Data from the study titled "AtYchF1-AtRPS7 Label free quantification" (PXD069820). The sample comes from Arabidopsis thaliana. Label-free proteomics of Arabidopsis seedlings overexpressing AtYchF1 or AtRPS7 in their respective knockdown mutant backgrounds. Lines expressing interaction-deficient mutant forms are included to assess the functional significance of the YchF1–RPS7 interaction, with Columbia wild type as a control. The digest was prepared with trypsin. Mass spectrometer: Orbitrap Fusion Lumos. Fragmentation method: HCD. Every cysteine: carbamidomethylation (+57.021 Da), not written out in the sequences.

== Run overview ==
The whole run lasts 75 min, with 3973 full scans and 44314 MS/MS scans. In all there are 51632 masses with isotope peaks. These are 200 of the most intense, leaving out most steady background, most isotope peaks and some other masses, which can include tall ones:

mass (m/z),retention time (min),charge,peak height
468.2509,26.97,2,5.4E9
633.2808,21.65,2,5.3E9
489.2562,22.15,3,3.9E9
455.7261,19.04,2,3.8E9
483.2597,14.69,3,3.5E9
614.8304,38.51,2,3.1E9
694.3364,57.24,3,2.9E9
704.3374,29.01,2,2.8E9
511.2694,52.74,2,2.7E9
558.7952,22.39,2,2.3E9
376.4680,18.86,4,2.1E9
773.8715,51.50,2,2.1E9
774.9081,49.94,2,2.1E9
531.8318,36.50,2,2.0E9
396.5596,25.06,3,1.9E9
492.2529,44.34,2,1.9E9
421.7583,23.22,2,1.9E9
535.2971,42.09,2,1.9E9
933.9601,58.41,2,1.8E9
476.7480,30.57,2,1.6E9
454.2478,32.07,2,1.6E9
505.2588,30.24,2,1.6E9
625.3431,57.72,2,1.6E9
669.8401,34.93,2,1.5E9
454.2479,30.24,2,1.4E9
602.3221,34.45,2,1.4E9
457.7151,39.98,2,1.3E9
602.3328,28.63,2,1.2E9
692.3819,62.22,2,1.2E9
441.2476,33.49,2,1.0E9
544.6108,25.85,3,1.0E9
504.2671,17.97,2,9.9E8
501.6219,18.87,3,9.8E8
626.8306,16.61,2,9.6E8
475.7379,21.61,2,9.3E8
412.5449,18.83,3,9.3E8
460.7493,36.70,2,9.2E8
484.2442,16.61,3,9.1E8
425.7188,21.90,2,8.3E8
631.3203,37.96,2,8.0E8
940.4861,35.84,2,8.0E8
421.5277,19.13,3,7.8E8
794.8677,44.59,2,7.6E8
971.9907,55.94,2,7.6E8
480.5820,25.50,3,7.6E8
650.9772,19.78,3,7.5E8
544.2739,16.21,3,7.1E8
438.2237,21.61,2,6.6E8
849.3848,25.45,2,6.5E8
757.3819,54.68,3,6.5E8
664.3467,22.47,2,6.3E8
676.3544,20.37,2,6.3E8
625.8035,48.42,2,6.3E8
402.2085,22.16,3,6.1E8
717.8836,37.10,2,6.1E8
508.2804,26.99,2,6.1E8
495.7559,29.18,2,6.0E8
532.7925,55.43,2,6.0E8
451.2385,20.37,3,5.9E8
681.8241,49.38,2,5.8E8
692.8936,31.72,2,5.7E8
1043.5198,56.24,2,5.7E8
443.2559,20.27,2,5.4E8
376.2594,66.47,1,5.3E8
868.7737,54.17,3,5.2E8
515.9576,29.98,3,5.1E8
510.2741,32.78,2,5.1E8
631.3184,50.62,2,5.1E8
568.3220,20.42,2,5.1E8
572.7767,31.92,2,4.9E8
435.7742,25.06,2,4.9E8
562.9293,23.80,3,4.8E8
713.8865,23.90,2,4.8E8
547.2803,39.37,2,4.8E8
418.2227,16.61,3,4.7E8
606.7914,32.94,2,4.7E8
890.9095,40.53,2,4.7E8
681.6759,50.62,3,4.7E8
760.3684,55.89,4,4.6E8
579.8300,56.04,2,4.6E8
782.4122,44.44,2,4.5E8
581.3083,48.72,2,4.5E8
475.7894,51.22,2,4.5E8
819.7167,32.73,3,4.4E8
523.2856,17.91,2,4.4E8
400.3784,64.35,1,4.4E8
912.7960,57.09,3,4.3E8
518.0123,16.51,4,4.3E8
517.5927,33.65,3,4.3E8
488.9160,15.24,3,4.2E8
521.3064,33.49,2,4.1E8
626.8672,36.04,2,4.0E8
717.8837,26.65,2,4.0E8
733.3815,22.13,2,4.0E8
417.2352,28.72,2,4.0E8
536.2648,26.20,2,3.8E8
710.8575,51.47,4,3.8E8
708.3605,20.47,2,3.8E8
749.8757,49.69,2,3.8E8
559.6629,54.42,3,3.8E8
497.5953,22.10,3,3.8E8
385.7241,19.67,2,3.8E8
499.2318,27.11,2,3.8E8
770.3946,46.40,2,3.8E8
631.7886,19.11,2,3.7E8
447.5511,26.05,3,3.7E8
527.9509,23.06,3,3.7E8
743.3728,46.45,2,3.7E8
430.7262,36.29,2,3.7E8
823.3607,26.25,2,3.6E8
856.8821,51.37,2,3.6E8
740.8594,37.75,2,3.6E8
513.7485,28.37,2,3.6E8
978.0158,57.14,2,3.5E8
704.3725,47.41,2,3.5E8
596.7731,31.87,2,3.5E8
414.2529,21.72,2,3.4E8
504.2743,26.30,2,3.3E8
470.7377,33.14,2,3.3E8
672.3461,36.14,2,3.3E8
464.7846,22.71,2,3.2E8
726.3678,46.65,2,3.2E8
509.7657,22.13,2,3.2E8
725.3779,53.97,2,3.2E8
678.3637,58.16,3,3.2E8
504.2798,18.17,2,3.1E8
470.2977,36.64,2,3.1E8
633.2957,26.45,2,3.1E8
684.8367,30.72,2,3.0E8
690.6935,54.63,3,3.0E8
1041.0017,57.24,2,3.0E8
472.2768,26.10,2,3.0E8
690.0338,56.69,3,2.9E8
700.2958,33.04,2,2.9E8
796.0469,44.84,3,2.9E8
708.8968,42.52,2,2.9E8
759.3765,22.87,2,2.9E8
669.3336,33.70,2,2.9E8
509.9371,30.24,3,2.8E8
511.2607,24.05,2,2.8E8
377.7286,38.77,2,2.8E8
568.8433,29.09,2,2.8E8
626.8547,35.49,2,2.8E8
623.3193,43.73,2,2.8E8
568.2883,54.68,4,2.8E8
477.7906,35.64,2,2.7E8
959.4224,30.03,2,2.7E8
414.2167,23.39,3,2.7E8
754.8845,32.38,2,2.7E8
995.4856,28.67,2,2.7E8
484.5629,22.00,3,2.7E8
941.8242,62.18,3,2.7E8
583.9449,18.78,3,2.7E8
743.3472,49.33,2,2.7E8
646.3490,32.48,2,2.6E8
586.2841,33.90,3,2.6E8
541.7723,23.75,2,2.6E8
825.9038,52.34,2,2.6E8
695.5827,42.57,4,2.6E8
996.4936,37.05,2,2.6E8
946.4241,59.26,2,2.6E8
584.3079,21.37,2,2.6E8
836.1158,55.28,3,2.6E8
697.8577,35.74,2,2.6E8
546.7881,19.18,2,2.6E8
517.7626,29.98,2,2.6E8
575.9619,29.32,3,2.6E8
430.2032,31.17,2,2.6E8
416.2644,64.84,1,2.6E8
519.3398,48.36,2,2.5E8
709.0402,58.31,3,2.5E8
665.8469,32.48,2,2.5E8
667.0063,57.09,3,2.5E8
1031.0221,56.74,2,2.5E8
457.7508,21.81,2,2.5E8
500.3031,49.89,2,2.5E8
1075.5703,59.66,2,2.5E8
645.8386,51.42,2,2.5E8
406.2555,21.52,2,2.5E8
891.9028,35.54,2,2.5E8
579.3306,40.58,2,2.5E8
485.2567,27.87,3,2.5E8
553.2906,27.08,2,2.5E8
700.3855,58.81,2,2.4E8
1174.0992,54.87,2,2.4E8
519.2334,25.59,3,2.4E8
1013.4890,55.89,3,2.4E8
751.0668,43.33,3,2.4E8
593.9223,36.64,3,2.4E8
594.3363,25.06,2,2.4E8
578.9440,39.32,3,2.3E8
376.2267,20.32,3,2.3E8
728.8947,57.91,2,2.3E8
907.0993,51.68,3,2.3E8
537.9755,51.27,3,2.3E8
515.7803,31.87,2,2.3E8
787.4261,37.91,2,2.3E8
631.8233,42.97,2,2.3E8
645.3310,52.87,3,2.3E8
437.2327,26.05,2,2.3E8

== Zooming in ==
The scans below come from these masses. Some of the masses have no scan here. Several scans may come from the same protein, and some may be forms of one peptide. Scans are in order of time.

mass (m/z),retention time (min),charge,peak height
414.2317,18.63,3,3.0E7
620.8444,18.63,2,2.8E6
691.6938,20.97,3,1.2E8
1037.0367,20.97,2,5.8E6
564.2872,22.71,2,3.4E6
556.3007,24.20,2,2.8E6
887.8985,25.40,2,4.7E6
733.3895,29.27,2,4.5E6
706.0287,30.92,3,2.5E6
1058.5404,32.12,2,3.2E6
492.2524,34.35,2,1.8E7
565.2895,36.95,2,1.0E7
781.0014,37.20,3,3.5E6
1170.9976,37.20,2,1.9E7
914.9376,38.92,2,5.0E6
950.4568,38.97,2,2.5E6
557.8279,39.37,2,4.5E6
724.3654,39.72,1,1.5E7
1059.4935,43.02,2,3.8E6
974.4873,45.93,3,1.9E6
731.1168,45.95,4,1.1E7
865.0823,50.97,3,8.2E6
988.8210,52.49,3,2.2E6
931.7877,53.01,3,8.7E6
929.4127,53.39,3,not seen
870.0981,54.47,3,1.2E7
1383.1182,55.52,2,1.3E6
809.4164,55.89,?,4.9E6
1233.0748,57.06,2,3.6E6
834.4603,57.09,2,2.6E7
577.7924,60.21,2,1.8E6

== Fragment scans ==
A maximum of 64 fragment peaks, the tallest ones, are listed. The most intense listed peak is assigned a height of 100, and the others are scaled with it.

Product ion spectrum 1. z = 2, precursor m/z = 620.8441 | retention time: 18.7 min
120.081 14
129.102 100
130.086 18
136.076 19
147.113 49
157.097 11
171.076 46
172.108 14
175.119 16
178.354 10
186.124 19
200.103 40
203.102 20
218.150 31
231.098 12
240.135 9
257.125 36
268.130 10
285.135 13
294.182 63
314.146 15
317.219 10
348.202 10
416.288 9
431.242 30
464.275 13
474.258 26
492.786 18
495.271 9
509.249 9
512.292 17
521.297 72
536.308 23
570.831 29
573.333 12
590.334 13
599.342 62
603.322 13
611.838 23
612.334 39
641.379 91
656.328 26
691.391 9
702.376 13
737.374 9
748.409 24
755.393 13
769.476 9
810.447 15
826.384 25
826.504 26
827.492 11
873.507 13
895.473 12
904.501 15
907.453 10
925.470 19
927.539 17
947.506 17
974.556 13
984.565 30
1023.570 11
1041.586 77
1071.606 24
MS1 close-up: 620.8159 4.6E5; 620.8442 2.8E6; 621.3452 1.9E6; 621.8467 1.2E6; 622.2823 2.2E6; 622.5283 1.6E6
Shortlist:
  (carb)-GVGGTGKPLHFK: highly likely
From: Peptidyl-prolyl cis-trans isomerase CYP18-3 (CYP18-3, P34790)
Annotation:
120.081  F immonium
129.102  y1-H2O+
130.086  y1-NH3+
147.113  y1+
157.097  internal-VG
172.108  a2+
186.124  internal-GK
200.103  b2+
257.125  b3+
285.135  internal-HF
294.182  y2+
314.146  b4+
348.202  internal-PLH
431.242  y3+
464.275  y8++
474.258  b10++
492.786  y9++
495.271  internal-PLHF
512.292  y10-H2O++
521.297  y10++
570.831  y11++
611.838  precursor-H2O++
612.334  precursor-NH3++
641.379  y5+
769.476  y6+
810.447  b9+
927.539  y8+
947.506  b10+
984.565  y9+
1023.570  y10-H2O+
1041.586  y10+

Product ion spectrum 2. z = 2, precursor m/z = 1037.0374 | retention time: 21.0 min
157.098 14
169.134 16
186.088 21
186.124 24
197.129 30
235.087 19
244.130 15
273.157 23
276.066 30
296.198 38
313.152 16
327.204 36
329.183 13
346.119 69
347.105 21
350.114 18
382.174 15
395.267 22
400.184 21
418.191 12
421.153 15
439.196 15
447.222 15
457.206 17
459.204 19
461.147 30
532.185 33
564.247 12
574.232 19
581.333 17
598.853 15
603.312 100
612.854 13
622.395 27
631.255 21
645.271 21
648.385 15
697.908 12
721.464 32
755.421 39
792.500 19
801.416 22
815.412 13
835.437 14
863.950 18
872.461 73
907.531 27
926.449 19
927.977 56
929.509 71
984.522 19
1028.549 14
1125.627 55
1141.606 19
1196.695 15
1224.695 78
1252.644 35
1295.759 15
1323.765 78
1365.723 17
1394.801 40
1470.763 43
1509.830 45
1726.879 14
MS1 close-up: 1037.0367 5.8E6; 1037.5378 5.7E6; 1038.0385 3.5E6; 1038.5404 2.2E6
Shortlist:
  VGSSSGKPTKPVVVADCGQLS: almost certain
From: Peptidyl-prolyl cis-trans isomerase CYP18-3 (CYP18-3, P34790)
Annotation:
157.098  b2+
169.134  internal-PV-CO
186.088  internal-GQ
186.124  internal-GK
197.129  internal-PV
244.130  b3+
273.157  internal-SGK
276.066  internal-DC
296.198  internal-PVV
313.152  b4-H2O+
327.204  internal-KPT
329.183  y3-H2O+
346.119  internal-CGQ
347.105  internal-ADC
395.267  internal-PVVV
400.184  b5-H2O+
418.191  b5+
457.206  b6-H2O+
459.204  internal-CGQL
461.147  internal-DCGQ
564.247  y5+
581.333  internal-PVVVAD
603.312  b7+
612.854  b13++
622.395  internal-PTKPVV
697.908  b15++
755.421  b16++
801.416  b9+
835.437  b17++
863.950  b18++
927.977  b19++
929.509  b10+
984.522  b20++
1125.627  b12+
1224.695  b13+
1323.765  b14+
1394.801  b15+
1470.763  y14+
1509.830  b16+
1726.879  b18+

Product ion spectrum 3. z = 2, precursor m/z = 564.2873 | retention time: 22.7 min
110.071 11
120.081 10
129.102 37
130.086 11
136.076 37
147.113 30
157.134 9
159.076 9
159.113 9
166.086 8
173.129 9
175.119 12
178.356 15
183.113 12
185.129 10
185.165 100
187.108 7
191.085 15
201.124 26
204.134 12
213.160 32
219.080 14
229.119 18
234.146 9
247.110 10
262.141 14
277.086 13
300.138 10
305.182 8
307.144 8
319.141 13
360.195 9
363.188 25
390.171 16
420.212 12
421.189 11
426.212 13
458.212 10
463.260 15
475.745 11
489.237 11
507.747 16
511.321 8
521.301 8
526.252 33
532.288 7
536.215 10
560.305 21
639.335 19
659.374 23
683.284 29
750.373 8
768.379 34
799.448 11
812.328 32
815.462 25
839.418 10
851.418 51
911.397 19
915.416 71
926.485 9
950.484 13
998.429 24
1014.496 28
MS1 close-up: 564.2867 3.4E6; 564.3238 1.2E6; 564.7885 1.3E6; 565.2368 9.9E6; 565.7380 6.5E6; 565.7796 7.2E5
Shortlist:
  IVM(ox)ELYTDK: almost certain
From: Peptidyl-prolyl cis-trans isomerase CYP18-3 (CYP18-3, P34790) (or a close relative)
Annotation:
129.102  y1-H2O+
130.086  y1-NH3+
136.076  Y immonium
147.113  y1+
185.165  a2+
213.160  b2+
247.110  internal-VM(ox)
262.141  y2+
277.086  internal-M(ox)E
360.195  b3+
363.188  y3+
390.171  internal-M(ox)EL
426.212  y7-CH4SO++
458.212  y7++
475.745  y8-CH4SO++
489.237  b4+
507.747  y8++
526.252  y4+
532.288  precursor-CH4SO++
639.335  y5+
750.373  y6-H2O+
768.379  y6+
851.418  y7-CH4SO+
915.416  y7+
950.484  y8-CH4SO+
Further peaks fit a co-eluting peptide: MSVEFDNCK, 2+, precursor 565.24. Ions: b2+ 219.080, y2+ 307.144, y3+ 421.189, y4+ 536.215, y5+ 683.284, y6+ 812.328, y7+ 911.397, y8+ 998.429

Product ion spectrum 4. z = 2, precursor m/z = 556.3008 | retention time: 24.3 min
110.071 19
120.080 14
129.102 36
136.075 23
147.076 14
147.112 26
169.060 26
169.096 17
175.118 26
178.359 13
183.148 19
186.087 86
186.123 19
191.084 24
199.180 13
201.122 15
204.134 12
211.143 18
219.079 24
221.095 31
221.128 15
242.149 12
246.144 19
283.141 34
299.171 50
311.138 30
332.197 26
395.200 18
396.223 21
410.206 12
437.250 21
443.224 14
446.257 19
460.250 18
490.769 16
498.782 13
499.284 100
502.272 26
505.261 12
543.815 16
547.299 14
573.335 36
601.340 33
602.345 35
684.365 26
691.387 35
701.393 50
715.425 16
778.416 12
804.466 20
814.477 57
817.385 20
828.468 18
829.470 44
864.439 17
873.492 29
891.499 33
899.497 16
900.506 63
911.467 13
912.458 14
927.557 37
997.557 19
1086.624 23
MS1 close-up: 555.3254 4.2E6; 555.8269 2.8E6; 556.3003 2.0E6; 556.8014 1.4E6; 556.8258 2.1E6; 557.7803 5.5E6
Shortlist:
  KHTGPGILSMA: about even
From: Peptidyl-prolyl cis-trans isomerase CYP18-3 (CYP18-3, P34790) (or a close relative), if the peptide is right
Annotation:
110.071  H immonium
221.095  y2+
437.250  b9-H2O++
446.257  b9++
547.299  precursor-H2O++
691.387  b7+
804.466  b8+
873.492  b9-H2O+
891.499  b9+

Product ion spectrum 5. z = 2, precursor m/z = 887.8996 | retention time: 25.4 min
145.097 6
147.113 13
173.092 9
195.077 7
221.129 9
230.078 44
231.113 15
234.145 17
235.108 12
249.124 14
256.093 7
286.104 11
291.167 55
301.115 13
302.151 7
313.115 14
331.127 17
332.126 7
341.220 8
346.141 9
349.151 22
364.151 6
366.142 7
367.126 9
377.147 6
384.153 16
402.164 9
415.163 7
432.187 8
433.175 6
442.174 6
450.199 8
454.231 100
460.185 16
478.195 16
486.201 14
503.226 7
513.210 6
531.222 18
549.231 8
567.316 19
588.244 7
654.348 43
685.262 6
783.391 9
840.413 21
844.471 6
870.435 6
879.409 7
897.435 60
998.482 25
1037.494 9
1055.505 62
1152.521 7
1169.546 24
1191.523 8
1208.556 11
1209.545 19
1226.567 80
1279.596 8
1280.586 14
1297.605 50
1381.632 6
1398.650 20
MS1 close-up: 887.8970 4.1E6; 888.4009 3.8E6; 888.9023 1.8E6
Shortlist:
  GGDFTAGNGTGGESIYGSK: almost certain
From: Peptidyl-prolyl cis-trans isomerase CYP18-3 (CYP18-3, P34790) (or a close relative)
Annotation:
145.097  internal-TA-CO
147.113  y1+
173.092  internal-TA
221.129  internal-FT-CO
230.078  b3+
231.113  internal-FT-H2O
234.145  y2+
249.124  internal-FT
291.167  y3+
331.127  internal-GGES
346.141  internal-DFT-H2O
349.151  a4+
364.151  internal-DFT
377.147  b4+
450.199  a5+
454.231  y4+
460.185  b5-H2O+
478.195  b5+
531.222  b6-H2O+
549.231  b6+
567.316  y5+
588.244  b7-H2O+
654.348  y6+
783.391  y7+
840.413  y8+
897.435  y9+
998.482  y10+
1037.494  y11-H2O+
1055.505  y11+
1152.521  y12-NH3+
1169.546  y12+
1208.556  y13-H2O+
1209.545  y13-NH3+
1226.567  y13+
1279.596  y14-H2O+
1280.586  y14-NH3+
1297.605  y14+
1381.632  y15-NH3+
1398.650  y15+

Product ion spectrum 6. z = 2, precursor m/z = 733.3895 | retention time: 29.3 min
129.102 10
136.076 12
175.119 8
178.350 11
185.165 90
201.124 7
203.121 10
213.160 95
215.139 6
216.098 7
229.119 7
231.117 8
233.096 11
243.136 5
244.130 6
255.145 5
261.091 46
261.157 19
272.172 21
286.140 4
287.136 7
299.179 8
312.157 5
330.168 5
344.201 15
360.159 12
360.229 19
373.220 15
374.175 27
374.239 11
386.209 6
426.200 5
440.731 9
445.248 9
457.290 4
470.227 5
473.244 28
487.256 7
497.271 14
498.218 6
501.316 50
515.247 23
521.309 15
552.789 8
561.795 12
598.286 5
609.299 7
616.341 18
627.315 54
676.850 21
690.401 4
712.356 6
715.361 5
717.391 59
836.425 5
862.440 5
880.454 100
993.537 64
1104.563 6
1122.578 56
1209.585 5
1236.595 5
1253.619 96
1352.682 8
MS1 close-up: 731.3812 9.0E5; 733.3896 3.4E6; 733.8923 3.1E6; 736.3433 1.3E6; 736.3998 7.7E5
Against scan 3, this peptide measures about 338.20 Da heavier. Recurring here: that scan's b2+. Moved by the same mass, divided by the ion's charge: that scan's y7+ to 1253.619 (y10+ here), y7++ to 627.315 (y10++ here), y8++ to 676.850 (y11++ here).
Shortlist:
  IVMELYTDKTPR: almost certain
From: Peptidyl-prolyl cis-trans isomerase CYP18-3 (CYP18-3, P34790)
Annotation:
136.076  Y immonium
175.119  y1+
185.165  a2+
203.121  internal-VM-CO
213.160  b2+
215.139  internal-EL-CO
231.117  internal-VM
233.096  internal-ME-CO
243.136  internal-EL
244.130  internal-DK
255.145  y2-NH3+
261.091  internal-ME
272.172  y2+
344.201  b3+
360.159  internal-VME
373.220  y3+
374.175  internal-MEL
440.731  y7++
445.248  a4+
473.244  b4+
497.271  y8++
501.316  y4+
552.789  y9-H2O++
561.795  y9++
616.341  y5+
627.315  y10++
676.850  y11++
717.391  y6+
862.440  y7-H2O+
880.454  y7+
993.537  y8+
1104.563  y9-H2O+
1122.578  y9+
1236.595  y10-NH3+
1253.619  y10+
1352.682  y11+

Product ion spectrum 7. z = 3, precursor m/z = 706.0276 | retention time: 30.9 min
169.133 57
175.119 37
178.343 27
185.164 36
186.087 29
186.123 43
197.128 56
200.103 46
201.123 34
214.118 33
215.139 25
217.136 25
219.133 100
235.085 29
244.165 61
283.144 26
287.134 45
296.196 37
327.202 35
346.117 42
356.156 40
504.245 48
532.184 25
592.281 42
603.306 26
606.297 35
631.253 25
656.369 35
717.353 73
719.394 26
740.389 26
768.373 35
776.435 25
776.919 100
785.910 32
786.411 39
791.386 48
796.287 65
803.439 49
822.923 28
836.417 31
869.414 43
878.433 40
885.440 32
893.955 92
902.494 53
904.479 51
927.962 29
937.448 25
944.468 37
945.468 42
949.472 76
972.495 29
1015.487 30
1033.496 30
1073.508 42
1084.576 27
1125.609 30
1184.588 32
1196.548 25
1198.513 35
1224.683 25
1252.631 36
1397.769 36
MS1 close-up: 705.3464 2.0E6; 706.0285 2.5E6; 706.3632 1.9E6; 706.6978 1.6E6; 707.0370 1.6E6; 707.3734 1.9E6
Shortlist:
  (carb)-VGSSSGKPTKPVVVADCGQLS: less likely
From: Peptidyl-prolyl cis-trans isomerase CYP18-3 (CYP18-3, P34790), if the peptide is right
Annotation:
200.103  b2+
201.123  y2-H2O+
219.133  y2+
287.134  b3+
296.196  internal-PVV
327.202  internal-KPT
346.117  internal-CGQ
356.156  b4-H2O+
776.919  b16++
885.440  b18++
949.472  b19++

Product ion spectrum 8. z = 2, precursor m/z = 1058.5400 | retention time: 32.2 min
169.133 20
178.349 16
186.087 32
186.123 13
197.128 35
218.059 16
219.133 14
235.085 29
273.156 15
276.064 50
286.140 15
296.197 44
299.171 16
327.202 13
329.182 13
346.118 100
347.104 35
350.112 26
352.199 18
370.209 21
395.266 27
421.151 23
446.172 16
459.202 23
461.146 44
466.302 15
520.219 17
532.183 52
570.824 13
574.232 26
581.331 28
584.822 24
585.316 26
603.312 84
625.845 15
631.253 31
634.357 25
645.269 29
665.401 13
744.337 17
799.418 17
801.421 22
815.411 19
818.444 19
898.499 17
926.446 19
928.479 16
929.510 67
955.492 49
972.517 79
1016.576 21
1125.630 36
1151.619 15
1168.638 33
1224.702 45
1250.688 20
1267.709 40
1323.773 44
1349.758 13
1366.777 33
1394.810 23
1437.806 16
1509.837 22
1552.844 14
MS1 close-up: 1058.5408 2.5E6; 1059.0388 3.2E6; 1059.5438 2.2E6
Shortlist:
  VGSSSGKPTK(carb)PVVVADCGQLS: about even
From: Peptidyl-prolyl cis-trans isomerase CYP18-3 (CYP18-3, P34790), if the peptide is right
Annotation:
219.133  y2+
273.156  internal-SGK
286.140  internal-VAD
296.197  internal-PVV
299.171  internal-GQL
327.202  internal-KPT
329.182  y3-H2O+
346.118  internal-CGQ
347.104  internal-ADC
352.199  internal-PTK(carb)-H2O
370.209  internal-PTK(carb)
395.266  internal-PVVV
446.172  internal-VADC
459.202  internal-CGQL
461.146  internal-DCGQ
466.302  internal-PVVVA
581.331  internal-PVVVAD
584.822  b12++
603.312  b7+
625.845  b13-NH3++
634.357  b13++
665.401  internal-PTK(carb)PVV
801.421  b9+
928.479  y18-NH3++
955.492  b10-NH3+
972.517  b10+
1151.619  b12-NH3+
1168.638  b12+
1250.688  b13-NH3+
1267.709  b13+
1349.758  b14-NH3+
1366.777  b14+
1437.806  b15+
1552.844  b16+

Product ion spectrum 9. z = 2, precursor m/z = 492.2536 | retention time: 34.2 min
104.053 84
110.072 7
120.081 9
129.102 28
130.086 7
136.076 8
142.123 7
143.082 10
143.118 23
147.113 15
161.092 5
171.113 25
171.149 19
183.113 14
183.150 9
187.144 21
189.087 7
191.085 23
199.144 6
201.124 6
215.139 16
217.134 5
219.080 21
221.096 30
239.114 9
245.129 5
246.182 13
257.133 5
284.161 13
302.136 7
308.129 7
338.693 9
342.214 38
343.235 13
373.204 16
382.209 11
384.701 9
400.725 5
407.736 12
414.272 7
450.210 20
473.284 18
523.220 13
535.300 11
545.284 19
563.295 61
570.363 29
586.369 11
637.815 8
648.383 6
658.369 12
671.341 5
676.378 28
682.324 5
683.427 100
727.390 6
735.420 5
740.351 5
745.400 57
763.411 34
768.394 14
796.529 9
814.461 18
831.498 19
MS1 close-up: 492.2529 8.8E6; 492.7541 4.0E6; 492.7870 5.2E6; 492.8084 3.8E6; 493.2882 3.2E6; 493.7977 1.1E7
Shortlist:
  HTGPGILSMA: highly likely
From: Peptidyl-prolyl cis-trans isomerase CYP18-3 (CYP18-3, P34790) (or a close relative)
Annotation:
104.053  M immonium
110.072  H immonium
221.096  y2+
239.114  b2+
308.129  y3+
338.693  b7++
373.204  b8-H2O++
382.209  b8++
450.210  b5+
535.300  a6+
545.284  b6-H2O+
563.295  b6+
648.383  a7+
658.369  b7-H2O+
676.378  b7+
735.420  a8+
745.400  y8+
763.411  b8+

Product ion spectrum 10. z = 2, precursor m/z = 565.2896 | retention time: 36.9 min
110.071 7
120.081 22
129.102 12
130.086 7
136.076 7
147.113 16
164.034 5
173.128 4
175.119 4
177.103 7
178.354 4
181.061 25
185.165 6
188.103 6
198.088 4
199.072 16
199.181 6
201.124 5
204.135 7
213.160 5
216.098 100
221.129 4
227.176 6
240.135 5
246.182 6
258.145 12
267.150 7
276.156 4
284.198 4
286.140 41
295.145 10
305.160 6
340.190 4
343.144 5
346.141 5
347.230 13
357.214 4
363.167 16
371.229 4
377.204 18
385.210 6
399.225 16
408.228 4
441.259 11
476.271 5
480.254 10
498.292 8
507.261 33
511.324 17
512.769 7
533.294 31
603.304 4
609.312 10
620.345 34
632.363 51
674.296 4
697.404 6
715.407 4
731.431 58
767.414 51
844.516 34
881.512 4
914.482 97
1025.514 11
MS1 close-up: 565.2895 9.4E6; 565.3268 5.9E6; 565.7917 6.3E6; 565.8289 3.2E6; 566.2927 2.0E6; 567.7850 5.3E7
Shortlist:
  SQFFICTVK: almost certain
From: Peptidyl-prolyl cis-trans isomerase CYP18-3 (CYP18-3, P34790) (or a close relative)
Annotation:
120.081  F immonium
129.102  y1-H2O+
130.086  y1-NH3+
147.113  y1+
173.128  internal-TV-CO
188.103  a2+
198.088  b2-H2O+
199.072  b2-NH3+
201.124  internal-TV
216.098  b2+
246.182  y2+
267.150  internal-FF-CO
295.145  internal-FF
346.141  b3-NH3+
347.230  y3+
363.167  b3+
408.228  internal-FFI
507.261  y4+
512.769  y8-H2O++
620.345  y5+
767.414  y6+
914.482  y7+
1025.514  y8-NH3+

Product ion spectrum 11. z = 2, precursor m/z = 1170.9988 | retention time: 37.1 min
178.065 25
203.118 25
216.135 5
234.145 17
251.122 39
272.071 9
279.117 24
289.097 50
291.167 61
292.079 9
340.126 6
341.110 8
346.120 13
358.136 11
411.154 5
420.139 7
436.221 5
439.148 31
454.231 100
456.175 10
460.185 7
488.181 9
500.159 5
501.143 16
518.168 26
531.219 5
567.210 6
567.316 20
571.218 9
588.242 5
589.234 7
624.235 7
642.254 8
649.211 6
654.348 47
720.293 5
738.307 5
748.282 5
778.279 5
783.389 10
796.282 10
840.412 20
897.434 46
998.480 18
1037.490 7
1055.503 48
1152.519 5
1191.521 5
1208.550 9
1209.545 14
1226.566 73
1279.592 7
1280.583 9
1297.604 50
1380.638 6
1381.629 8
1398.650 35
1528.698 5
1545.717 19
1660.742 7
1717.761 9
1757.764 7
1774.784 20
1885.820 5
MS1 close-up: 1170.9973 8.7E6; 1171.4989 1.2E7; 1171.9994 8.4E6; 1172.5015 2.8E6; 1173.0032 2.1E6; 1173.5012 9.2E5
Relative to scan 5, the neutral mass is about 566.20 Da heavier. The peaks in common include that scan's y7+, y8+, y9+, y10+, y11+, y13+, y14+ and y15+. Moved by the same mass: that scan's b3+ to 796.282 (b7+ here).
Shortlist:
  FMCQGGDFTAGNGTGGESIYGSK: almost certain
From: Peptidyl-prolyl cis-trans isomerase CYP18-3 (CYP18-3, P34790) (or a close relative)
Annotation:
216.135  y2-H2O+
234.145  y2+
251.122  a2+
279.117  b2+
289.097  internal-CQ
291.167  y3+
292.079  internal-MC
346.120  internal-CQG
358.136  internal-QGGD
411.154  a3+
420.139  internal-MCQ
436.221  y4-H2O+
439.148  b3+
454.231  y4+
567.210  b4+
567.316  y5+
624.235  b5+
654.348  y6+
783.389  y7+
796.282  b7+
840.412  y8+
897.434  y9+
998.480  y10+
1037.490  y11-H2O+
1055.503  y11+
1152.519  y12-NH3+
1208.550  y13-H2O+
1209.545  y13-NH3+
1226.566  y13+
1279.592  y14-H2O+
1280.583  y14-NH3+
1297.604  y14+
1380.638  y15-H2O+
1381.629  y15-NH3+
1398.650  y15+
1528.698  y16-NH3+
1545.717  y16+
1660.742  y17+
1717.761  y18+
1757.764  y19-NH3+
1774.784  y19+
1885.820  y20-NH3+

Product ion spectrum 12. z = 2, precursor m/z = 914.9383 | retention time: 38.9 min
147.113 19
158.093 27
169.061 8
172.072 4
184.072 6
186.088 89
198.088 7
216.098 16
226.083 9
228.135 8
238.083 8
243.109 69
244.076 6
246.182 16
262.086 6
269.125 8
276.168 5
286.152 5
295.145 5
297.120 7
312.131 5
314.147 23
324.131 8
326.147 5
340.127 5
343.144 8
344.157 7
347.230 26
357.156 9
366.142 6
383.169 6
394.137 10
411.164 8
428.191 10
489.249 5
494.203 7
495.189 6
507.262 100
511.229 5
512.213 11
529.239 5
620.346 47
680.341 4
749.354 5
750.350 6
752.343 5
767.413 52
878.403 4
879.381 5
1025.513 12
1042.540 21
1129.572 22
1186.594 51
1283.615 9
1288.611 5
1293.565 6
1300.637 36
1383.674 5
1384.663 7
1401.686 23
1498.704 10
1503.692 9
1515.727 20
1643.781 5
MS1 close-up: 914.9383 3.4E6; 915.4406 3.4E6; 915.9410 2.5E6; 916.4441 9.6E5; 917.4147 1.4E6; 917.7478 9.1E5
Against scan 10, this peptide measures about 699.30 Da heavier. Shared peaks include scan 10's y1+, y2+, y3+, y4+, y5+ and y6+.
Shortlist:
  NAGANTNGSQFFICTVK: almost certain
From: Peptidyl-prolyl cis-trans isomerase CYP18-3 (CYP18-3, P34790) (or a close relative)
Annotation:
147.113  y1+
158.093  a2+
169.061  b2-NH3+
172.072  internal-NG
186.088  b2+
198.088  internal-NT-H2O
216.098  internal-NT
226.083  b3-NH3+
243.109  b3+
244.076  internal-CT-H2O
246.182  y2+
262.086  internal-CT
286.152  a4+
295.145  internal-FF
297.120  b4-NH3+
314.147  b4+
344.157  internal-GANT
347.230  y3+
411.164  b5-NH3+
428.191  b5+
489.249  y4-H2O+
507.262  y4+
511.229  b6-H2O+
512.213  b6-NH3+
529.239  b6+
620.346  y5+
767.413  y6+
1025.513  y8-NH3+
1042.540  y8+
1129.572  y9+
1186.594  y10+
1283.615  y11-NH3+
1300.637  y11+
1383.674  y12-H2O+
1384.663  y12-NH3+
1401.686  y12+
1498.704  y13-NH3+
1515.727  y13+
1643.781  y15+

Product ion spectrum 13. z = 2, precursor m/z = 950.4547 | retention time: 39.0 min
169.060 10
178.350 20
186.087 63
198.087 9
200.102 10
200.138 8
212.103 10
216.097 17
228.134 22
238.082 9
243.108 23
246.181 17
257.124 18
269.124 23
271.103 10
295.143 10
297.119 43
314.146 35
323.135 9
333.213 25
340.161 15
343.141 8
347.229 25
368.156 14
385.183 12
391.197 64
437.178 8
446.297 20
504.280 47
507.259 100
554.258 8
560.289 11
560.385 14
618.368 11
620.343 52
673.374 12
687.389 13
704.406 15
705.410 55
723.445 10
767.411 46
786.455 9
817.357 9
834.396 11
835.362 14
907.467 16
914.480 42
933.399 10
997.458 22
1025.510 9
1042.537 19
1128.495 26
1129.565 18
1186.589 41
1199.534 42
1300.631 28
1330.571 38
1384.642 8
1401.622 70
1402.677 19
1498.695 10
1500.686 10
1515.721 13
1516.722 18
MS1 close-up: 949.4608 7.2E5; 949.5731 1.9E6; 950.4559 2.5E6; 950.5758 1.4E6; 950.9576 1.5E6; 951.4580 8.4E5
Against scan 12, this peptide measures about 71.03 Da heavier. The peaks in common include scan 12's y4+, y5+, y6+, y8+, y9+, y10+, y11+ and y13+. Moved by the same mass: scan 12's b2+ to 257.124 (b3+ here), b3+ to 314.146 (b4+ here), b4+ to 385.183 (b5+ here).
Shortlist:
  ANAGANTNGSQFFICTVK: almost certain
From: Peptidyl-prolyl cis-trans isomerase CYP18-3 (CYP18-3, P34790) (or a close relative)
Annotation:
169.060  b2-NH3+
186.087  b2+
198.087  internal-NT-H2O
200.102  internal-AGA
216.097  internal-NT
243.108  internal-NAG
246.181  y2+
257.124  b3+
295.143  internal-FF
297.119  b4-NH3+
314.146  b4+
347.229  y3+
368.156  b5-NH3+
385.183  b5+
507.259  y4+
620.343  y5+
767.411  y6+
914.480  y7+
1025.510  y8-NH3+
1042.537  y8+
1129.565  y9+
1186.589  y10+
1300.631  y11+
1384.642  y12-NH3+
1498.695  y13-NH3+
1515.721  y13+
1516.722  y13+ 13C

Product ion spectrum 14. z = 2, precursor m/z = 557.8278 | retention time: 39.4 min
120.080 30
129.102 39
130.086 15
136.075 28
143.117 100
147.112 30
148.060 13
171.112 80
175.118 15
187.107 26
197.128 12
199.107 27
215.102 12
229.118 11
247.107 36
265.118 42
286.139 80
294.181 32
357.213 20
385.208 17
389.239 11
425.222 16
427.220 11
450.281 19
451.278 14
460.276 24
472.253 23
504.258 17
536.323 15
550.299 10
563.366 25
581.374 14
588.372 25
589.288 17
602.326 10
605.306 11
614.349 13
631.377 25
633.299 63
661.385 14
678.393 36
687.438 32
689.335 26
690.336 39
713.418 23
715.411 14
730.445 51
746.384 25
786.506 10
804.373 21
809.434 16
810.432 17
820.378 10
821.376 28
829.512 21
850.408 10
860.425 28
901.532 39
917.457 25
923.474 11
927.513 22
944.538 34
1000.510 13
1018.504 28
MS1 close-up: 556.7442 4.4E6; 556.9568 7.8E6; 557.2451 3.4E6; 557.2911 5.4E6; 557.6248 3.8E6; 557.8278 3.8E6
Shortlist:
  GLDVVK(carb)AIEK: highly likely
From: Peptidyl-prolyl cis-trans isomerase CYP18-3 (CYP18-3, P34790) (or a close relative)
Annotation:
129.102  y1-H2O+
130.086  y1-NH3+
143.117  a2+
147.112  y1+
171.112  b2+
286.139  b3+
357.213  y6-NH3++
385.208  b4+
389.239  y3+
460.276  y4+
614.349  y5-NH3+
631.377  y5+
713.418  y6-NH3+
730.445  y6+
829.512  y7+
927.513  y8-NH3+
944.538  y8+

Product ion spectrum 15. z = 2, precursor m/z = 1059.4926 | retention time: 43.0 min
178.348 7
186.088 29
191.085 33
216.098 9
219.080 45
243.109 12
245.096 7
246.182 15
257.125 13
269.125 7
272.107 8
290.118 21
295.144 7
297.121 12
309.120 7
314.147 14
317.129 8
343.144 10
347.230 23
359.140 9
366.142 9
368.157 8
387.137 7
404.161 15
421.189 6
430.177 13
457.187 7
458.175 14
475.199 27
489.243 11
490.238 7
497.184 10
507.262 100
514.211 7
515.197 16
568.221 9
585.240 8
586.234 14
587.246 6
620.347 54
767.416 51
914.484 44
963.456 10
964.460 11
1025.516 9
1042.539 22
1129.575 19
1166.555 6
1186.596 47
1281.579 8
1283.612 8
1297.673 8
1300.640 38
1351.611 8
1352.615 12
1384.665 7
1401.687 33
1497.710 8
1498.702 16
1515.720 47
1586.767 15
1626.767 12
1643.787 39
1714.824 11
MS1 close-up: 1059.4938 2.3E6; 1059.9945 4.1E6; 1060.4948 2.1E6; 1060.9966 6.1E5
Against scan 13, this peptide measures about 218.08 Da heavier. Recurring here: scan 13's y5+, y6+, y7+, y8+, y9+, y10+, y11+ and y13+. Shifted by that mass: scan 13's b2+ to 404.161 (b4+ here), b3+ to 475.199 (b5+ here).
Shortlist:
  SMANAGANTNGSQFFICTVK: almost certain
From: Peptidyl-prolyl cis-trans isomerase CYP18-3 (CYP18-3, P34790) (or a close relative)
Annotation:
186.088  internal-AN
191.085  a2+
216.098  internal-NT
219.080  b2+
243.109  internal-NAG
246.182  y2+
257.125  internal-ANA
272.107  b3-H2O+
290.118  b3+
295.144  internal-FF
314.147  internal-ANAG
317.129  internal-MAN
347.230  y3+
387.137  b4-NH3+
404.161  b4+
421.189  internal-FIC
457.187  b5-H2O+
458.175  b5-NH3+
475.199  b5+
490.238  y4-NH3+
507.262  y4+
514.211  b6-H2O+
515.197  b6-NH3+
586.234  b7-NH3+
620.347  y5+
767.416  y6+
914.484  y7+
1025.516  y8-NH3+
1042.539  y8+
1129.575  y9+
1186.596  y10+
1283.612  y11-NH3+
1300.640  y11+
1384.665  y12-NH3+
1401.687  y12+
1497.710  y13-H2O+
1498.702  y13-NH3+
1515.720  y13+
1586.767  y14+
1626.767  y15-NH3+
1643.787  y15+
1714.824  y16+

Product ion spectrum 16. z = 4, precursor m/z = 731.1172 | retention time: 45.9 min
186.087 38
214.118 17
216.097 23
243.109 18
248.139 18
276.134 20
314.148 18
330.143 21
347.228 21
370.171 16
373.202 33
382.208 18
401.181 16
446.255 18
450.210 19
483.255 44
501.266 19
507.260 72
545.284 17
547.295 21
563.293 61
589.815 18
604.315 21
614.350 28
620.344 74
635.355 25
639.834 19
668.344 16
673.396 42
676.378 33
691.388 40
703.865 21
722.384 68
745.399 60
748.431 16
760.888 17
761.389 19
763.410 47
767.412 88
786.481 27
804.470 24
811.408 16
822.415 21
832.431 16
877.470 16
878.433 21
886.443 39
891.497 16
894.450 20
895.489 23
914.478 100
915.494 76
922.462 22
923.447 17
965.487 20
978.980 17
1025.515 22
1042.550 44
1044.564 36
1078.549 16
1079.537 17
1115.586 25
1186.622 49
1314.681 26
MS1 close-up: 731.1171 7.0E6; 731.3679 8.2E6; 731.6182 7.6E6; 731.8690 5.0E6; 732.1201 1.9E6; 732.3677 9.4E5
Compared with scan 15, the neutral mass is about 803.47 Da heavier. Shared peaks include scan 15's y3+, y4+, y5+, y6+ and y7+.
Shortlist:
  KHTGPGILSMANAGANTNGSQFFICTVK: almost certain
From: Peptidyl-prolyl cis-trans isomerase CYP18-3 (CYP18-3, P34790) (or a close relative)
Annotation:
243.109  internal-NAG
314.148  internal-ANAG
330.143  internal-NTN
347.228  y3+
446.255  b9++
507.260  y4+
547.295  b11++
604.315  b12++
620.344  y5+
639.834  b13++
668.344  b14++
691.388  b7+
703.865  b15++
760.888  b16++
761.389  b16++ 13C
767.412  y6+
804.470  b8+
811.408  b17++
891.497  b9+
914.478  y7+
1025.515  y8-NH3+

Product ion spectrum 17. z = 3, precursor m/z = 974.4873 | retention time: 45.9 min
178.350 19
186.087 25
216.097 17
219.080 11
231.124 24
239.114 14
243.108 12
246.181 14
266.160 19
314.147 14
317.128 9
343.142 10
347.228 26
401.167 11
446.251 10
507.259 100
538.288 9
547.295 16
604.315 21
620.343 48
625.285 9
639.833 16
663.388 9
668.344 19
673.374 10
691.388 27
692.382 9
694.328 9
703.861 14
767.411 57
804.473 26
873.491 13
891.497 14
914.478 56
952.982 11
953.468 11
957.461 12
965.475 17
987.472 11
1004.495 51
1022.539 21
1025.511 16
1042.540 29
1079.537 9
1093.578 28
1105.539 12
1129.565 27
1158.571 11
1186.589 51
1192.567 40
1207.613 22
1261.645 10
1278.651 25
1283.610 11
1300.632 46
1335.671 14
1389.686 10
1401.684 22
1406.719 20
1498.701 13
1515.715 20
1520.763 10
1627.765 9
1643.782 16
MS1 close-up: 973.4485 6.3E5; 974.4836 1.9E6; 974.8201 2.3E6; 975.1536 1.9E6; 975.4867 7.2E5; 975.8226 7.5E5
The same neutral mass as scan 16, at another charge and at about the same time. Recurring here: scan 16's b13++, b14++, b15++, y3+, y4+, y5+, y6+ and y7+.
Shortlist:
  KHTGPGILSMANAGANTNGSQFFICTVK: almost certain
From: Peptidyl-prolyl cis-trans isomerase CYP18-3 (CYP18-3, P34790) (or a close relative)
Annotation:
186.087  internal-AN
216.097  internal-NT
219.080  internal-SM
239.114  internal-HT
243.108  internal-NAG
246.181  y2+
266.160  b2+
314.147  internal-ANAG
317.128  internal-MAN
347.228  y3+
446.251  b9++
507.259  y4+
538.288  b11-H2O++
547.295  b11++
604.315  b12++
620.343  y5+
639.833  b13++
663.388  a7+
668.344  b14++
673.374  b7-H2O+
691.388  b7+
703.861  b15++
767.411  y6+
804.473  b8+
873.491  b9-H2O+
891.497  b9+
914.478  y7+
1004.495  b21++
1022.539  b10+
1025.511  y8-NH3+
1042.540  y8+
1093.578  b11+
1129.565  y9+
1186.589  y10+
1192.567  y23-NH3++
1207.613  b12+
1261.645  b13-NH3+
1278.651  b13+
1283.610  y11-NH3+
1300.632  y11+
1335.671  b14+
1389.686  b15-NH3+
1401.684  y12+
1406.719  b15+
1498.701  y13-NH3+
1515.715  y13+
1520.763  b16+
1643.782  y15+

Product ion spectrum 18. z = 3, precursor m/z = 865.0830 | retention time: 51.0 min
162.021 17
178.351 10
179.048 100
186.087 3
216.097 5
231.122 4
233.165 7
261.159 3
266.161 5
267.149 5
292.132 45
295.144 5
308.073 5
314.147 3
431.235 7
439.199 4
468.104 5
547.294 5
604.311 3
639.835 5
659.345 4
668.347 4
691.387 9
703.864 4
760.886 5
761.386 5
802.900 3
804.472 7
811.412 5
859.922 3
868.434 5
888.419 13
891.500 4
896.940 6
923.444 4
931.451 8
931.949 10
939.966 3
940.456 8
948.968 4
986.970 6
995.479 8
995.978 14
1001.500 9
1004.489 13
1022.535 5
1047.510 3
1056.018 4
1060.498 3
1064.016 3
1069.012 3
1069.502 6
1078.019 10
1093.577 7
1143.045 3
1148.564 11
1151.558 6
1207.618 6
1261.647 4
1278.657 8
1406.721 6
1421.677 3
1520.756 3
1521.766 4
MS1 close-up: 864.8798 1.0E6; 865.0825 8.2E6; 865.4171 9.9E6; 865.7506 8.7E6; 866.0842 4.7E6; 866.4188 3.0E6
Relative to scan 16, this peptide measures about 328.21 Da lighter. Recurring here: scan 16's b9+, b11++, b12++, b13++, b14++, b15++, b16++ and b17++. Shifted by that mass: scan 16's y4+ to 179.048 (y1+ here), y5+ to 292.132 (y2+ here), y6+ to 439.199 (y3+ here).
Shortlist:
  KHTGPGILSMANAGANTNGSQFFIC: almost certain
From: Peptidyl-prolyl cis-trans isomerase CYP18-3 (CYP18-3, P34790) (or a close relative)
Annotation:
179.048  y1+
186.087  internal-AN
216.097  internal-NT
233.165  internal-FI-CO
261.159  internal-FI
266.161  b2+
267.149  internal-FF-CO
292.132  y2+
295.144  internal-FF
314.147  internal-ANAG
439.199  y3+
547.294  b11++
604.311  b12++
639.835  b13++
659.345  b14-H2O++
668.347  b14++
691.387  b7+
703.864  b15++
760.886  b16++
761.386  b16++ 13C
802.900  b17-NH3++
804.472  b8+
811.412  b17++
859.922  b18-NH3++
868.434  b18++
888.419  b19-NH3++
891.500  b9+
896.940  b19++
931.451  b20-H2O++
931.949  b20-NH3++
940.456  b20++
995.479  b21-H2O++
995.978  b21-NH3++
1004.489  b21++
1022.535  b10+
1069.012  b22-H2O++
1069.502  b22-NH3++
1078.019  b22++
1093.577  b11+
1143.045  b23-NH3++
1151.558  b23++
1207.618  b12+
1261.647  b13-NH3+
1278.657  b13+
1406.721  b15+
1520.756  b16+
1521.766  b16+ 13C

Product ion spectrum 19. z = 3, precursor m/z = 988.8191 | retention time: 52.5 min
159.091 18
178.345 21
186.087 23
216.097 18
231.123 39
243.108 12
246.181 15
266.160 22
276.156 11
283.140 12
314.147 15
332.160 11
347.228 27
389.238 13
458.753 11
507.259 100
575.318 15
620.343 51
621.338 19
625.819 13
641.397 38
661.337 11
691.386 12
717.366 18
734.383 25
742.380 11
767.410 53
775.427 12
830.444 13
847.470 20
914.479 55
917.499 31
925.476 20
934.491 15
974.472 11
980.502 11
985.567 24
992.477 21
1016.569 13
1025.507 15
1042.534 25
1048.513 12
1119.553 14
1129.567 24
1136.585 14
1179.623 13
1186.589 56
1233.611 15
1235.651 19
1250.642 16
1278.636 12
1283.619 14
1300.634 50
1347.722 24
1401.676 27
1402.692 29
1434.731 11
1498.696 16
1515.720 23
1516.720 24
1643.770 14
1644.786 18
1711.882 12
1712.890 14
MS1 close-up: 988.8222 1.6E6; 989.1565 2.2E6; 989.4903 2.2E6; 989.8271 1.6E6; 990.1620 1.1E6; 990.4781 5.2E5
Shortlist: no reliable match

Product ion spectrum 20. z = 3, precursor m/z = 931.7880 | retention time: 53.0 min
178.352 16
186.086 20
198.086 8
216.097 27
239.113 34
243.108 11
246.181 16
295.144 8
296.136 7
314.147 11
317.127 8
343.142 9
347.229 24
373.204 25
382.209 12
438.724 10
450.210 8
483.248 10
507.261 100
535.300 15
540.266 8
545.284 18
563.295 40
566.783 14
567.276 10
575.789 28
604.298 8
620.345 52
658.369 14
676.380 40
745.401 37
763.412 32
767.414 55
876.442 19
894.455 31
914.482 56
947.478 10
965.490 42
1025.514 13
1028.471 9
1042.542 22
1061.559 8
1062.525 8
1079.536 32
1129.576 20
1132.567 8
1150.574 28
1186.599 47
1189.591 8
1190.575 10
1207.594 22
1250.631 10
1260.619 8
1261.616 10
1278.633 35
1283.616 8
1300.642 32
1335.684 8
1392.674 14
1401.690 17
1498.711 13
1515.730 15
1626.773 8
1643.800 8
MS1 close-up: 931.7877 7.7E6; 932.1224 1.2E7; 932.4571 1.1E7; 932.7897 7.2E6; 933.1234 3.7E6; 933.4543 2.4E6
Compared with scan 16, this peptide measures about 128.10 Da lighter. The peaks in common include that scan's y3+, y4+, y5+, y6+ and y7+. Shifted by that mass, divided by the ion's charge: that scan's b7+ to 563.295 (b6+ here), b8+ to 676.380 (b7+ here), b9+ to 763.412 (b8+ here), b9++ to 382.209 (b8++ here), b11++ to 483.248 (b10++ here).
Shortlist:
  HTGPGILSMANAGANTNGSQFFICTVK: almost certain
From: Peptidyl-prolyl cis-trans isomerase CYP18-3 (CYP18-3, P34790) (or a close relative)
Annotation:
186.086  internal-AN
198.086  internal-NT-H2O
216.097  internal-NT
239.113  b2+
243.108  internal-NAG
246.181  y2+
295.144  internal-FF
296.136  b3+
314.147  internal-ANAG
317.127  internal-MAN
347.229  y3+
373.204  b8-H2O++
382.209  b8++
438.724  b9-H2O++
450.210  b5+
483.248  b10++
507.261  y4+
535.300  a6+
540.266  b11++
545.284  b6-H2O+
563.295  b6+
566.783  b12-H2O++
567.276  b12-NH3++
575.789  b12++
604.298  b13++
620.345  y5+
658.369  b7-H2O+
676.380  b7+
745.401  b8-H2O+
763.412  b8+
767.414  y6+
876.442  b9-H2O+
894.455  b9+
914.482  y7+
947.478  b10-H2O+
965.490  b10+
1025.514  y8-NH3+
1042.542  y8+
1079.536  b11+
1129.576  y9+
1132.567  b12-H2O+
1150.574  b12+
1186.599  y10+
1189.591  b13-H2O+
1190.575  b13-NH3+
1207.594  b13+
1250.631  a14+
1260.619  b14-H2O+
1261.616  b14-H2O+ 13C
1278.633  b14+
1283.616  y11-NH3+
1300.642  y11+
1392.674  b15+
1401.690  y12+
1498.711  y13-NH3+
1515.730  y13+
1626.773  y15-NH3+
1643.800  y15+

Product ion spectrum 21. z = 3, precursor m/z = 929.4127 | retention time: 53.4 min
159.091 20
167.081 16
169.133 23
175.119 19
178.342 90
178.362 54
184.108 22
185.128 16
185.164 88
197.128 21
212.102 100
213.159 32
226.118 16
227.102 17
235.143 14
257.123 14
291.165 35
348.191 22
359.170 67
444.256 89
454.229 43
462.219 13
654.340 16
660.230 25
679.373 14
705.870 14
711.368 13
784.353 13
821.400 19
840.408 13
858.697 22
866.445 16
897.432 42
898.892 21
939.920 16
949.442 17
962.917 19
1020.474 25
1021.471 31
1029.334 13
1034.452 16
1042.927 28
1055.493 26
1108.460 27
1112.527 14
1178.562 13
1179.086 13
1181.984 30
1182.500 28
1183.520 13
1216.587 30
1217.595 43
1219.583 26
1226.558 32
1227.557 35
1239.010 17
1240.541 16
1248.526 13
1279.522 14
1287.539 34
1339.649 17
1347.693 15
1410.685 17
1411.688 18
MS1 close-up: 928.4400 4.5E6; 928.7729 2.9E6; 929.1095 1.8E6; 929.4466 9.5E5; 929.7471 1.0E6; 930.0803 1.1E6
Against scan 11, the neutral mass is about 445.23 Da heavier. The peaks in common include scan 11's y3+, y4+, y6+, y8+, y9+, y11+ and y13+.
Shortlist:
  VIPNFMCQGGDFTAGNGTGGESIYGSK, carrying a sodium ion in place of a proton (+21.982 Da) at an undetermined site: highly likely
From: Peptidyl-prolyl cis-trans isomerase CYP18-3 (CYP18-3, P34790)
Annotation:
185.164  a2+
213.159  b2+
291.165  y3+
359.170  internal-PNF
454.229  y4+
654.340  y6+
840.408  y8+
858.697  y25+++
897.432  y9+
898.892  y19++
962.917  y20++
1042.927  y21++
1055.493  y11+
1108.460  y22++
1181.984  y23++
1226.558  y13+
1227.557  y13+ 13C
1239.010  y24++
1287.539  y25++

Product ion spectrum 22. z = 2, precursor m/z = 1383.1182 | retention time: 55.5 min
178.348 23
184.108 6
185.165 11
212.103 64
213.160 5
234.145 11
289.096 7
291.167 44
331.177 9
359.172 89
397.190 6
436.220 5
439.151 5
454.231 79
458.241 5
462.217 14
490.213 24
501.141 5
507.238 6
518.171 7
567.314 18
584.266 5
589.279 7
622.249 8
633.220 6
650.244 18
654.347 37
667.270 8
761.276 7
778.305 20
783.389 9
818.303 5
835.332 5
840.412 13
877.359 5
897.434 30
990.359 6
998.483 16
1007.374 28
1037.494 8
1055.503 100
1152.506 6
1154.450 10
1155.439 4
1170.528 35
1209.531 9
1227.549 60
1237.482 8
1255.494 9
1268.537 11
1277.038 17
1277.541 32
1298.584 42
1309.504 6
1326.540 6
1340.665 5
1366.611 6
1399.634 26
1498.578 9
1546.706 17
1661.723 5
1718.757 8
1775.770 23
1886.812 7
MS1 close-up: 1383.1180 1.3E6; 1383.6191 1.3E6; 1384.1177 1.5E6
Compared with scan 21, this peptide measures about 20.99 Da lighter. Recurring here: that scan's b2+, y3+, y4+, y6+, y8+, y9+ and y11+. Moved by the same mass, divided by the ion's charge: that scan's y25++ to 1277.038.
Shortlist:
  VIPNFMCQGGDFTAGN(deam)GTGGESIYGSK: almost certain
From: Peptidyl-prolyl cis-trans isomerase CYP18-3 (CYP18-3, P34790)
Annotation:
184.108  internal-PN-CO
185.165  a2+
212.103  internal-PN
213.160  b2+
234.145  y2+
289.096  internal-CQ
291.167  y3+
359.172  internal-PNF
436.220  y4-H2O+
439.151  internal-FMC
454.231  y4+
490.213  internal-PNFM
567.314  y5+
650.244  internal-PNFMC
654.347  y6+
778.305  internal-PNFMCQ
783.389  y7+
840.412  y8+
897.434  y9+
998.483  y10+
1037.494  y11-H2O+
1055.503  y11+
1170.528  y12+
1209.531  y13-H2O+
1227.549  y13+
1268.537  y25-NH3++
1277.038  y25++
1277.541  y25++ 13C
1298.584  y14+
1399.634  y15+
1546.706  y16+
1661.723  y17+
1718.757  y18+
1775.770  y19+
1886.812  y20-NH3+

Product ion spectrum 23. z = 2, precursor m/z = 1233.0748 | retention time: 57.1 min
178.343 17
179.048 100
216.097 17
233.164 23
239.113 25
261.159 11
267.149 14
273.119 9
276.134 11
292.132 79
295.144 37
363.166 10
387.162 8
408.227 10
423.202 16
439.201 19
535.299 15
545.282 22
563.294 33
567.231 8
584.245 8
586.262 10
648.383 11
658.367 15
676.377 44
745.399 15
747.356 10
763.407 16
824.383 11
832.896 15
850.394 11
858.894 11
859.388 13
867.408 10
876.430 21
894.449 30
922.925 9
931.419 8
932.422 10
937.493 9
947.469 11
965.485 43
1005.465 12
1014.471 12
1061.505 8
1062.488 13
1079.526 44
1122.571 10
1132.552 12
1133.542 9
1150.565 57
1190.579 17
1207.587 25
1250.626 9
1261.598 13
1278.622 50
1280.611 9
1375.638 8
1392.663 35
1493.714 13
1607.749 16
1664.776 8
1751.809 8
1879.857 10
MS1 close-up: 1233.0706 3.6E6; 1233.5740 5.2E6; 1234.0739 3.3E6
Against scan 18, the neutral mass is about 128.09 Da lighter. Shared peaks include scan 18's y1+, y2+ and y3+. Shifted by that mass: that scan's b7+ to 563.294 (b6+ here), b8+ to 676.377 (b7+ here), b9+ to 763.407 (b8+ here), b10+ to 894.449 (b9+ here), b11+ to 965.485 (b10+ here).
Shortlist:
  HTGPGILSMANAGANTNGSQFFIC: almost certain
From: Peptidyl-prolyl cis-trans isomerase CYP18-3 (CYP18-3, P34790) (or a close relative)
Annotation:
179.048  y1+
216.097  internal-NT
233.164  internal-FI-CO
239.113  b2+
261.159  internal-FI
267.149  internal-FF-CO
273.119  internal-TNG
276.134  internal-QF
292.132  y2+
295.144  internal-FF
363.166  internal-SQF
387.162  internal-NTNG
408.227  internal-FFI
423.202  internal-QFF
439.201  y3+
535.299  a6+
545.282  b6-H2O+
563.294  b6+
586.262  y4+
648.383  a7+
658.367  b7-H2O+
676.377  b7+
745.399  b8-H2O+
747.356  b16++
763.407  b8+
824.383  b18-NH3++
832.896  b18++
867.408  b19-H2O++
876.430  b9-H2O+
894.449  b9+
937.493  a10+
947.469  b10-H2O+
965.485  b10+
1005.465  b21-NH3++
1079.526  b11+
1122.571  a12+
1132.552  b12-H2O+
1133.542  b12-NH3+
1150.565  b12+
1207.587  b13+
1250.626  a14+
1261.598  b14-NH3+
1278.622  b14+
1375.638  b15-NH3+
1392.663  b15+
1493.714  b16+
1607.749  b17+
1664.776  b18+
1751.809  b19+
1879.857  b20+

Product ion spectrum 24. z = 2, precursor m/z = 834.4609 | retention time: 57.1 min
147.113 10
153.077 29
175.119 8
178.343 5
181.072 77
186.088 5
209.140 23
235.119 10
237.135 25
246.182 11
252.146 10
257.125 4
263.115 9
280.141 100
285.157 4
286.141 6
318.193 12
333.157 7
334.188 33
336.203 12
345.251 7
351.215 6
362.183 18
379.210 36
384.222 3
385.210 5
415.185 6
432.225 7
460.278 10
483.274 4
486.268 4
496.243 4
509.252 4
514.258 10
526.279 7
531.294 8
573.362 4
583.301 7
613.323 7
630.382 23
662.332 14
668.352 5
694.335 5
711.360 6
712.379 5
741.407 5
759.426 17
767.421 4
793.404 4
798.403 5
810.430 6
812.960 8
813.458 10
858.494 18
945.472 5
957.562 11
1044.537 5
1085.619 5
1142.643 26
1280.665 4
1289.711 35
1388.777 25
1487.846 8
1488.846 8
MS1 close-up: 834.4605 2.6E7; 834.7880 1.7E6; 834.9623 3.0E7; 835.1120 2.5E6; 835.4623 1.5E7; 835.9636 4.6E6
Shortlist:
  (carb)-HVVFGQVVEGLDVVK: highly likely
From: Peptidyl-prolyl cis-trans isomerase CYP18-3 (CYP18-3, P34790) (or a close relative)
Annotation:
147.113  y1+
153.077  a1+
181.072  b1+
186.088  internal-GQ
246.182  y2+
252.146  a2+
280.141  b2+
285.157  internal-GQV
286.141  internal-VEG
333.157  internal-FGQ
345.251  y3+
351.215  a3+
379.210  b3+
384.222  internal-GQVV
385.210  internal-VVEG
415.185  internal-EGLD
432.225  internal-VFGQ
460.278  y4+
526.279  b4+
573.362  y5+
583.301  b5+
630.382  y6+
662.332  b12++
694.335  b6-NH3+
711.360  b6+
741.407  y7-H2O+
759.426  y7+
793.404  b7-NH3+
810.430  b7+
858.494  y8+
957.562  y9+
1085.619  y10+
1142.643  y11+
1289.711  y12+
1388.777  y13+
1487.846  y14+
1488.846  y14+ 13C

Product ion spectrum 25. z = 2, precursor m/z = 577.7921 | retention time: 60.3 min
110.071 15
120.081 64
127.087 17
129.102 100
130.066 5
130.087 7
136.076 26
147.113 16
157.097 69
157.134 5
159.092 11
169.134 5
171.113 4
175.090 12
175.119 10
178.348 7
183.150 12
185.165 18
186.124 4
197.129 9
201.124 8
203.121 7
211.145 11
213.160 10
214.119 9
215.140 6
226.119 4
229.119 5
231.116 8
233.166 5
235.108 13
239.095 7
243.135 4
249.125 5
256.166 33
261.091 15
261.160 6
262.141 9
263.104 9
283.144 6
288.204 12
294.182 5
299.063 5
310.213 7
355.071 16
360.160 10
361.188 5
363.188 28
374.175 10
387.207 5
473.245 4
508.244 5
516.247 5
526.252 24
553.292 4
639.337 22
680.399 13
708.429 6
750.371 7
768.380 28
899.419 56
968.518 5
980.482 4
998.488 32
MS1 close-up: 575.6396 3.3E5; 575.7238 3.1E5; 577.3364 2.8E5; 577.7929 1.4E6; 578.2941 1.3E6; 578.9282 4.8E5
Against scan 3, the neutral mass is about 27.01 Da heavier. The peaks in common include scan 3's y1+, y2+, y3+, y4+, y5+ and y6+. Shifted by that mass: scan 3's b3+ to 387.207, b4+ to 516.247.
Shortlist:
  (carb)-IVMELYTDK: highly likely
From: Peptidyl-prolyl cis-trans isomerase CYP18-3 (CYP18-3, P34790) (or a close relative)
Annotation:
129.102  a1+
130.087  y1-NH3+
136.076  Y immonium
147.113  y1+
157.097  b1+
203.121  internal-VM-CO
215.140  internal-EL-CO
231.116  internal-VM
243.135  internal-EL
256.166  b2+
261.091  internal-ME
262.141  y2+
360.160  internal-VME
363.188  y3+
374.175  internal-MEL
387.207  b3+
473.245  internal-VMEL
508.244  y4-H2O+
516.247  b4+
526.252  y4+
639.337  y5+
750.371  y6-H2O+
768.380  y6+
899.419  y7+
980.482  y8-H2O+
998.488  y8+

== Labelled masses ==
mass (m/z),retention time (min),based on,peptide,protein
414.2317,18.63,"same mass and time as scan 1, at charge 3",(carb)-GVGGTGKPLHFK,CYP18-3
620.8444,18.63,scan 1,(carb)-GVGGTGKPLHFK,CYP18-3
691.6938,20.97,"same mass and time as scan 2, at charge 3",VGSSSGKPTKPVVVADCGQLS,CYP18-3
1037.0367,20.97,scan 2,VGSSSGKPTKPVVVADCGQLS,CYP18-3
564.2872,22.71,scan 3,IVM(ox)ELYTDK,CYP18-3 (or a close relative)
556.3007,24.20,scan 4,KHTGPGILSMA (uncertain),"CYP18-3 (or a close relative), if the peptide is right"
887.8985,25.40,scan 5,GGDFTAGNGTGGESIYGSK,CYP18-3 (or a close relative)
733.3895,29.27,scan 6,IVMELYTDKTPR,CYP18-3
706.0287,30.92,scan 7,(carb)-VGSSSGKPTKPVVVADCGQLS (only a guess),"CYP18-3, if the peptide is right"
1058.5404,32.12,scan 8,VGSSSGKPTK(carb)PVVVADCGQLS (only a guess),"CYP18-3, if the peptide is right"
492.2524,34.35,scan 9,HTGPGILSMA,CYP18-3 (or a close relative)
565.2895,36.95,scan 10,SQFFICTVK,CYP18-3 (or a close relative)
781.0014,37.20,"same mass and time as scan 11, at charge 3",FMCQGGDFTAGNGTGGESIYGSK,CYP18-3 (or a close relative)
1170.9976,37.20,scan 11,FMCQGGDFTAGNGTGGESIYGSK,CYP18-3 (or a close relative)
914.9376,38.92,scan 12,NAGANTNGSQFFICTVK,CYP18-3 (or a close relative)
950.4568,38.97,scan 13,ANAGANTNGSQFFICTVK,CYP18-3 (or a close relative)
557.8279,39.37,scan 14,GLDVVK(carb)AIEK,CYP18-3 (or a close relative)
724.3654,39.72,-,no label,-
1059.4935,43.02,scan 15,SMANAGANTNGSQFFICTVK,CYP18-3 (or a close relative)
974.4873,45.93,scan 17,KHTGPGILSMANAGANTNGSQFFICTVK,CYP18-3 (or a close relative)
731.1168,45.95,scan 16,KHTGPGILSMANAGANTNGSQFFICTVK,CYP18-3 (or a close relative)
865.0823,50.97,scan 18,KHTGPGILSMANAGANTNGSQFFIC,CYP18-3 (or a close relative)
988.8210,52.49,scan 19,no label,-
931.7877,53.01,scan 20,HTGPGILSMANAGANTNGSQFFICTVK,CYP18-3 (or a close relative)
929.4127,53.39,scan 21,"VIPNFMCQGGDFTAGNGTGGESIYGSK plus a sodium ion in place of a proton (+21.982 Da), site not determined",CYP18-3
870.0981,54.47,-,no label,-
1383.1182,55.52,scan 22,VIPNFMCQGGDFTAGN(deam)GTGGESIYGSK,CYP18-3
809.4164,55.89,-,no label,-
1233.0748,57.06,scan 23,HTGPGILSMANAGANTNGSQFFIC,CYP18-3 (or a close relative)
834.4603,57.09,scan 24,(carb)-HVVFGQVVEGLDVVK,CYP18-3 (or a close relative)
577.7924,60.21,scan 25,(carb)-IVMELYTDK,CYP18-3 (or a close relative)

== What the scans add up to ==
- Scans 1, 2, 3, 5, 6, 9, 10, 11, 12, 13, 14, 15, 16, 17, 18, 20, 21, 22, 23, 24 and 25: 18 peptides of Peptidyl-prolyl cis-trans isomerase CYP18-3 (CYP18-3, P34790). These scans cover residues 20-31, 45-56, 63-89, 98-125 and 133-172 of its 172 residues. 14 of the peptides could also come from a close relative. Scans 4, 7 and 8 may belong here too.